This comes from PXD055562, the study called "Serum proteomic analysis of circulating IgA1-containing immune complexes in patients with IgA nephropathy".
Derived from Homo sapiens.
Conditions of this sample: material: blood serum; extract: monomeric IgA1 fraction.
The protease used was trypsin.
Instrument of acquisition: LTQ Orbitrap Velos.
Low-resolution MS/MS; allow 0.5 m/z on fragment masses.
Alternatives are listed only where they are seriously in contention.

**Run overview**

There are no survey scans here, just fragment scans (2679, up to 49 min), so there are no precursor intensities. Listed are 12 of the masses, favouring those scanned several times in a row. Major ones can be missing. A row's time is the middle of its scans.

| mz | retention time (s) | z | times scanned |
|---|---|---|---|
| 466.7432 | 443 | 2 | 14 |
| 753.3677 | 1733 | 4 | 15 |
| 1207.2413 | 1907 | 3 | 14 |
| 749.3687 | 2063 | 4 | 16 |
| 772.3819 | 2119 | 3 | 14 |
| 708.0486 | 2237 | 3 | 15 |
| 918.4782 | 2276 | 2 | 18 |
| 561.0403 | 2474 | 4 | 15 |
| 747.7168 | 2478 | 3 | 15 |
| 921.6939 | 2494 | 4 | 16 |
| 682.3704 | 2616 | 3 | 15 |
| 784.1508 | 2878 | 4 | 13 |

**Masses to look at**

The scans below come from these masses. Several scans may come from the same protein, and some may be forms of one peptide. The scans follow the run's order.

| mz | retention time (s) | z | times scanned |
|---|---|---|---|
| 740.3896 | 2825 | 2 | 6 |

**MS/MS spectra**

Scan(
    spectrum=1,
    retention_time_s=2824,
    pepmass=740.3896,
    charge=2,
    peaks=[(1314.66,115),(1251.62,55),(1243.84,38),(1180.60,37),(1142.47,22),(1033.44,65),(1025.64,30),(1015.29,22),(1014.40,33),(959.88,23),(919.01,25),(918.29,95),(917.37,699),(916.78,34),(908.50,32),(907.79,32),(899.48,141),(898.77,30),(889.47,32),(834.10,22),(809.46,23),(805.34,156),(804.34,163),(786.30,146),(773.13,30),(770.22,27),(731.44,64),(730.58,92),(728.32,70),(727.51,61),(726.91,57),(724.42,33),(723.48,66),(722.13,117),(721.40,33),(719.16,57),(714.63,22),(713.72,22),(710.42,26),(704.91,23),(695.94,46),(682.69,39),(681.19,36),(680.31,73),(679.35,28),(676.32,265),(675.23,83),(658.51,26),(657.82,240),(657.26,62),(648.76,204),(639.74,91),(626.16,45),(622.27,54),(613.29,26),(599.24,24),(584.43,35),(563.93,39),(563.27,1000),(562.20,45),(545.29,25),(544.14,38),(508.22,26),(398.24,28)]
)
Explained peaks: 563.27 y5+; 676.32 y6+; 805.34 y7+; 1033.44 y9+; 1180.60 y10+; 1251.62 y11+; 562.20 b5+; 675.23 b6+; 804.34 b7+; 917.37 b8+; 1014.40 b9+; 1142.47 b10+; 1314.66 b12+; 657.82 b12++; 544.14 b5-H2O+; 657.26 b6-H2O+; 786.30 b7-H2O+; 899.48 b8-H2O+; 648.76 b12-H2O++; 918.29 b8+ isotope; 1015.29 b9+ isotope
Top candidate: EVAFDLEIPKTAF
Certainty: high
Not ruled out: n/a
From: Inter-alpha-trypsin inhibitor heavy chain H1 (ITIH1, P19827)

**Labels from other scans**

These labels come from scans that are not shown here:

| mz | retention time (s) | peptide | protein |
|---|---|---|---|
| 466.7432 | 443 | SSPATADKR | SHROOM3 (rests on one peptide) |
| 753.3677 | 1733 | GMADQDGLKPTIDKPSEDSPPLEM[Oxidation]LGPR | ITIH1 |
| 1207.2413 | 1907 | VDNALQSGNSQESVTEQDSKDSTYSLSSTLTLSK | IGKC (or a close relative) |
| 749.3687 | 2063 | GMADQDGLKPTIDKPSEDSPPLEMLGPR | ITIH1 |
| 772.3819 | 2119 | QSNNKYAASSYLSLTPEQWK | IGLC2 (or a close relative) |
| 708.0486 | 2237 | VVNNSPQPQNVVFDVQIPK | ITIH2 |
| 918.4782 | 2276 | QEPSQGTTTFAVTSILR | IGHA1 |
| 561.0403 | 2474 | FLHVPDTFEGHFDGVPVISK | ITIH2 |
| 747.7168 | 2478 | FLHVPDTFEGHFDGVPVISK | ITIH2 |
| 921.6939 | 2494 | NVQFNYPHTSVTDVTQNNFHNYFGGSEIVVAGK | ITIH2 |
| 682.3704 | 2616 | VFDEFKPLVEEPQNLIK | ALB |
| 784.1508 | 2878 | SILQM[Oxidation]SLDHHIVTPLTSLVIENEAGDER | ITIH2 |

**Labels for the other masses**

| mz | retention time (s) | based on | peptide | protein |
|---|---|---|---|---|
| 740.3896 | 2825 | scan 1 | EVAFDLEIPKTAF | ITIH1 |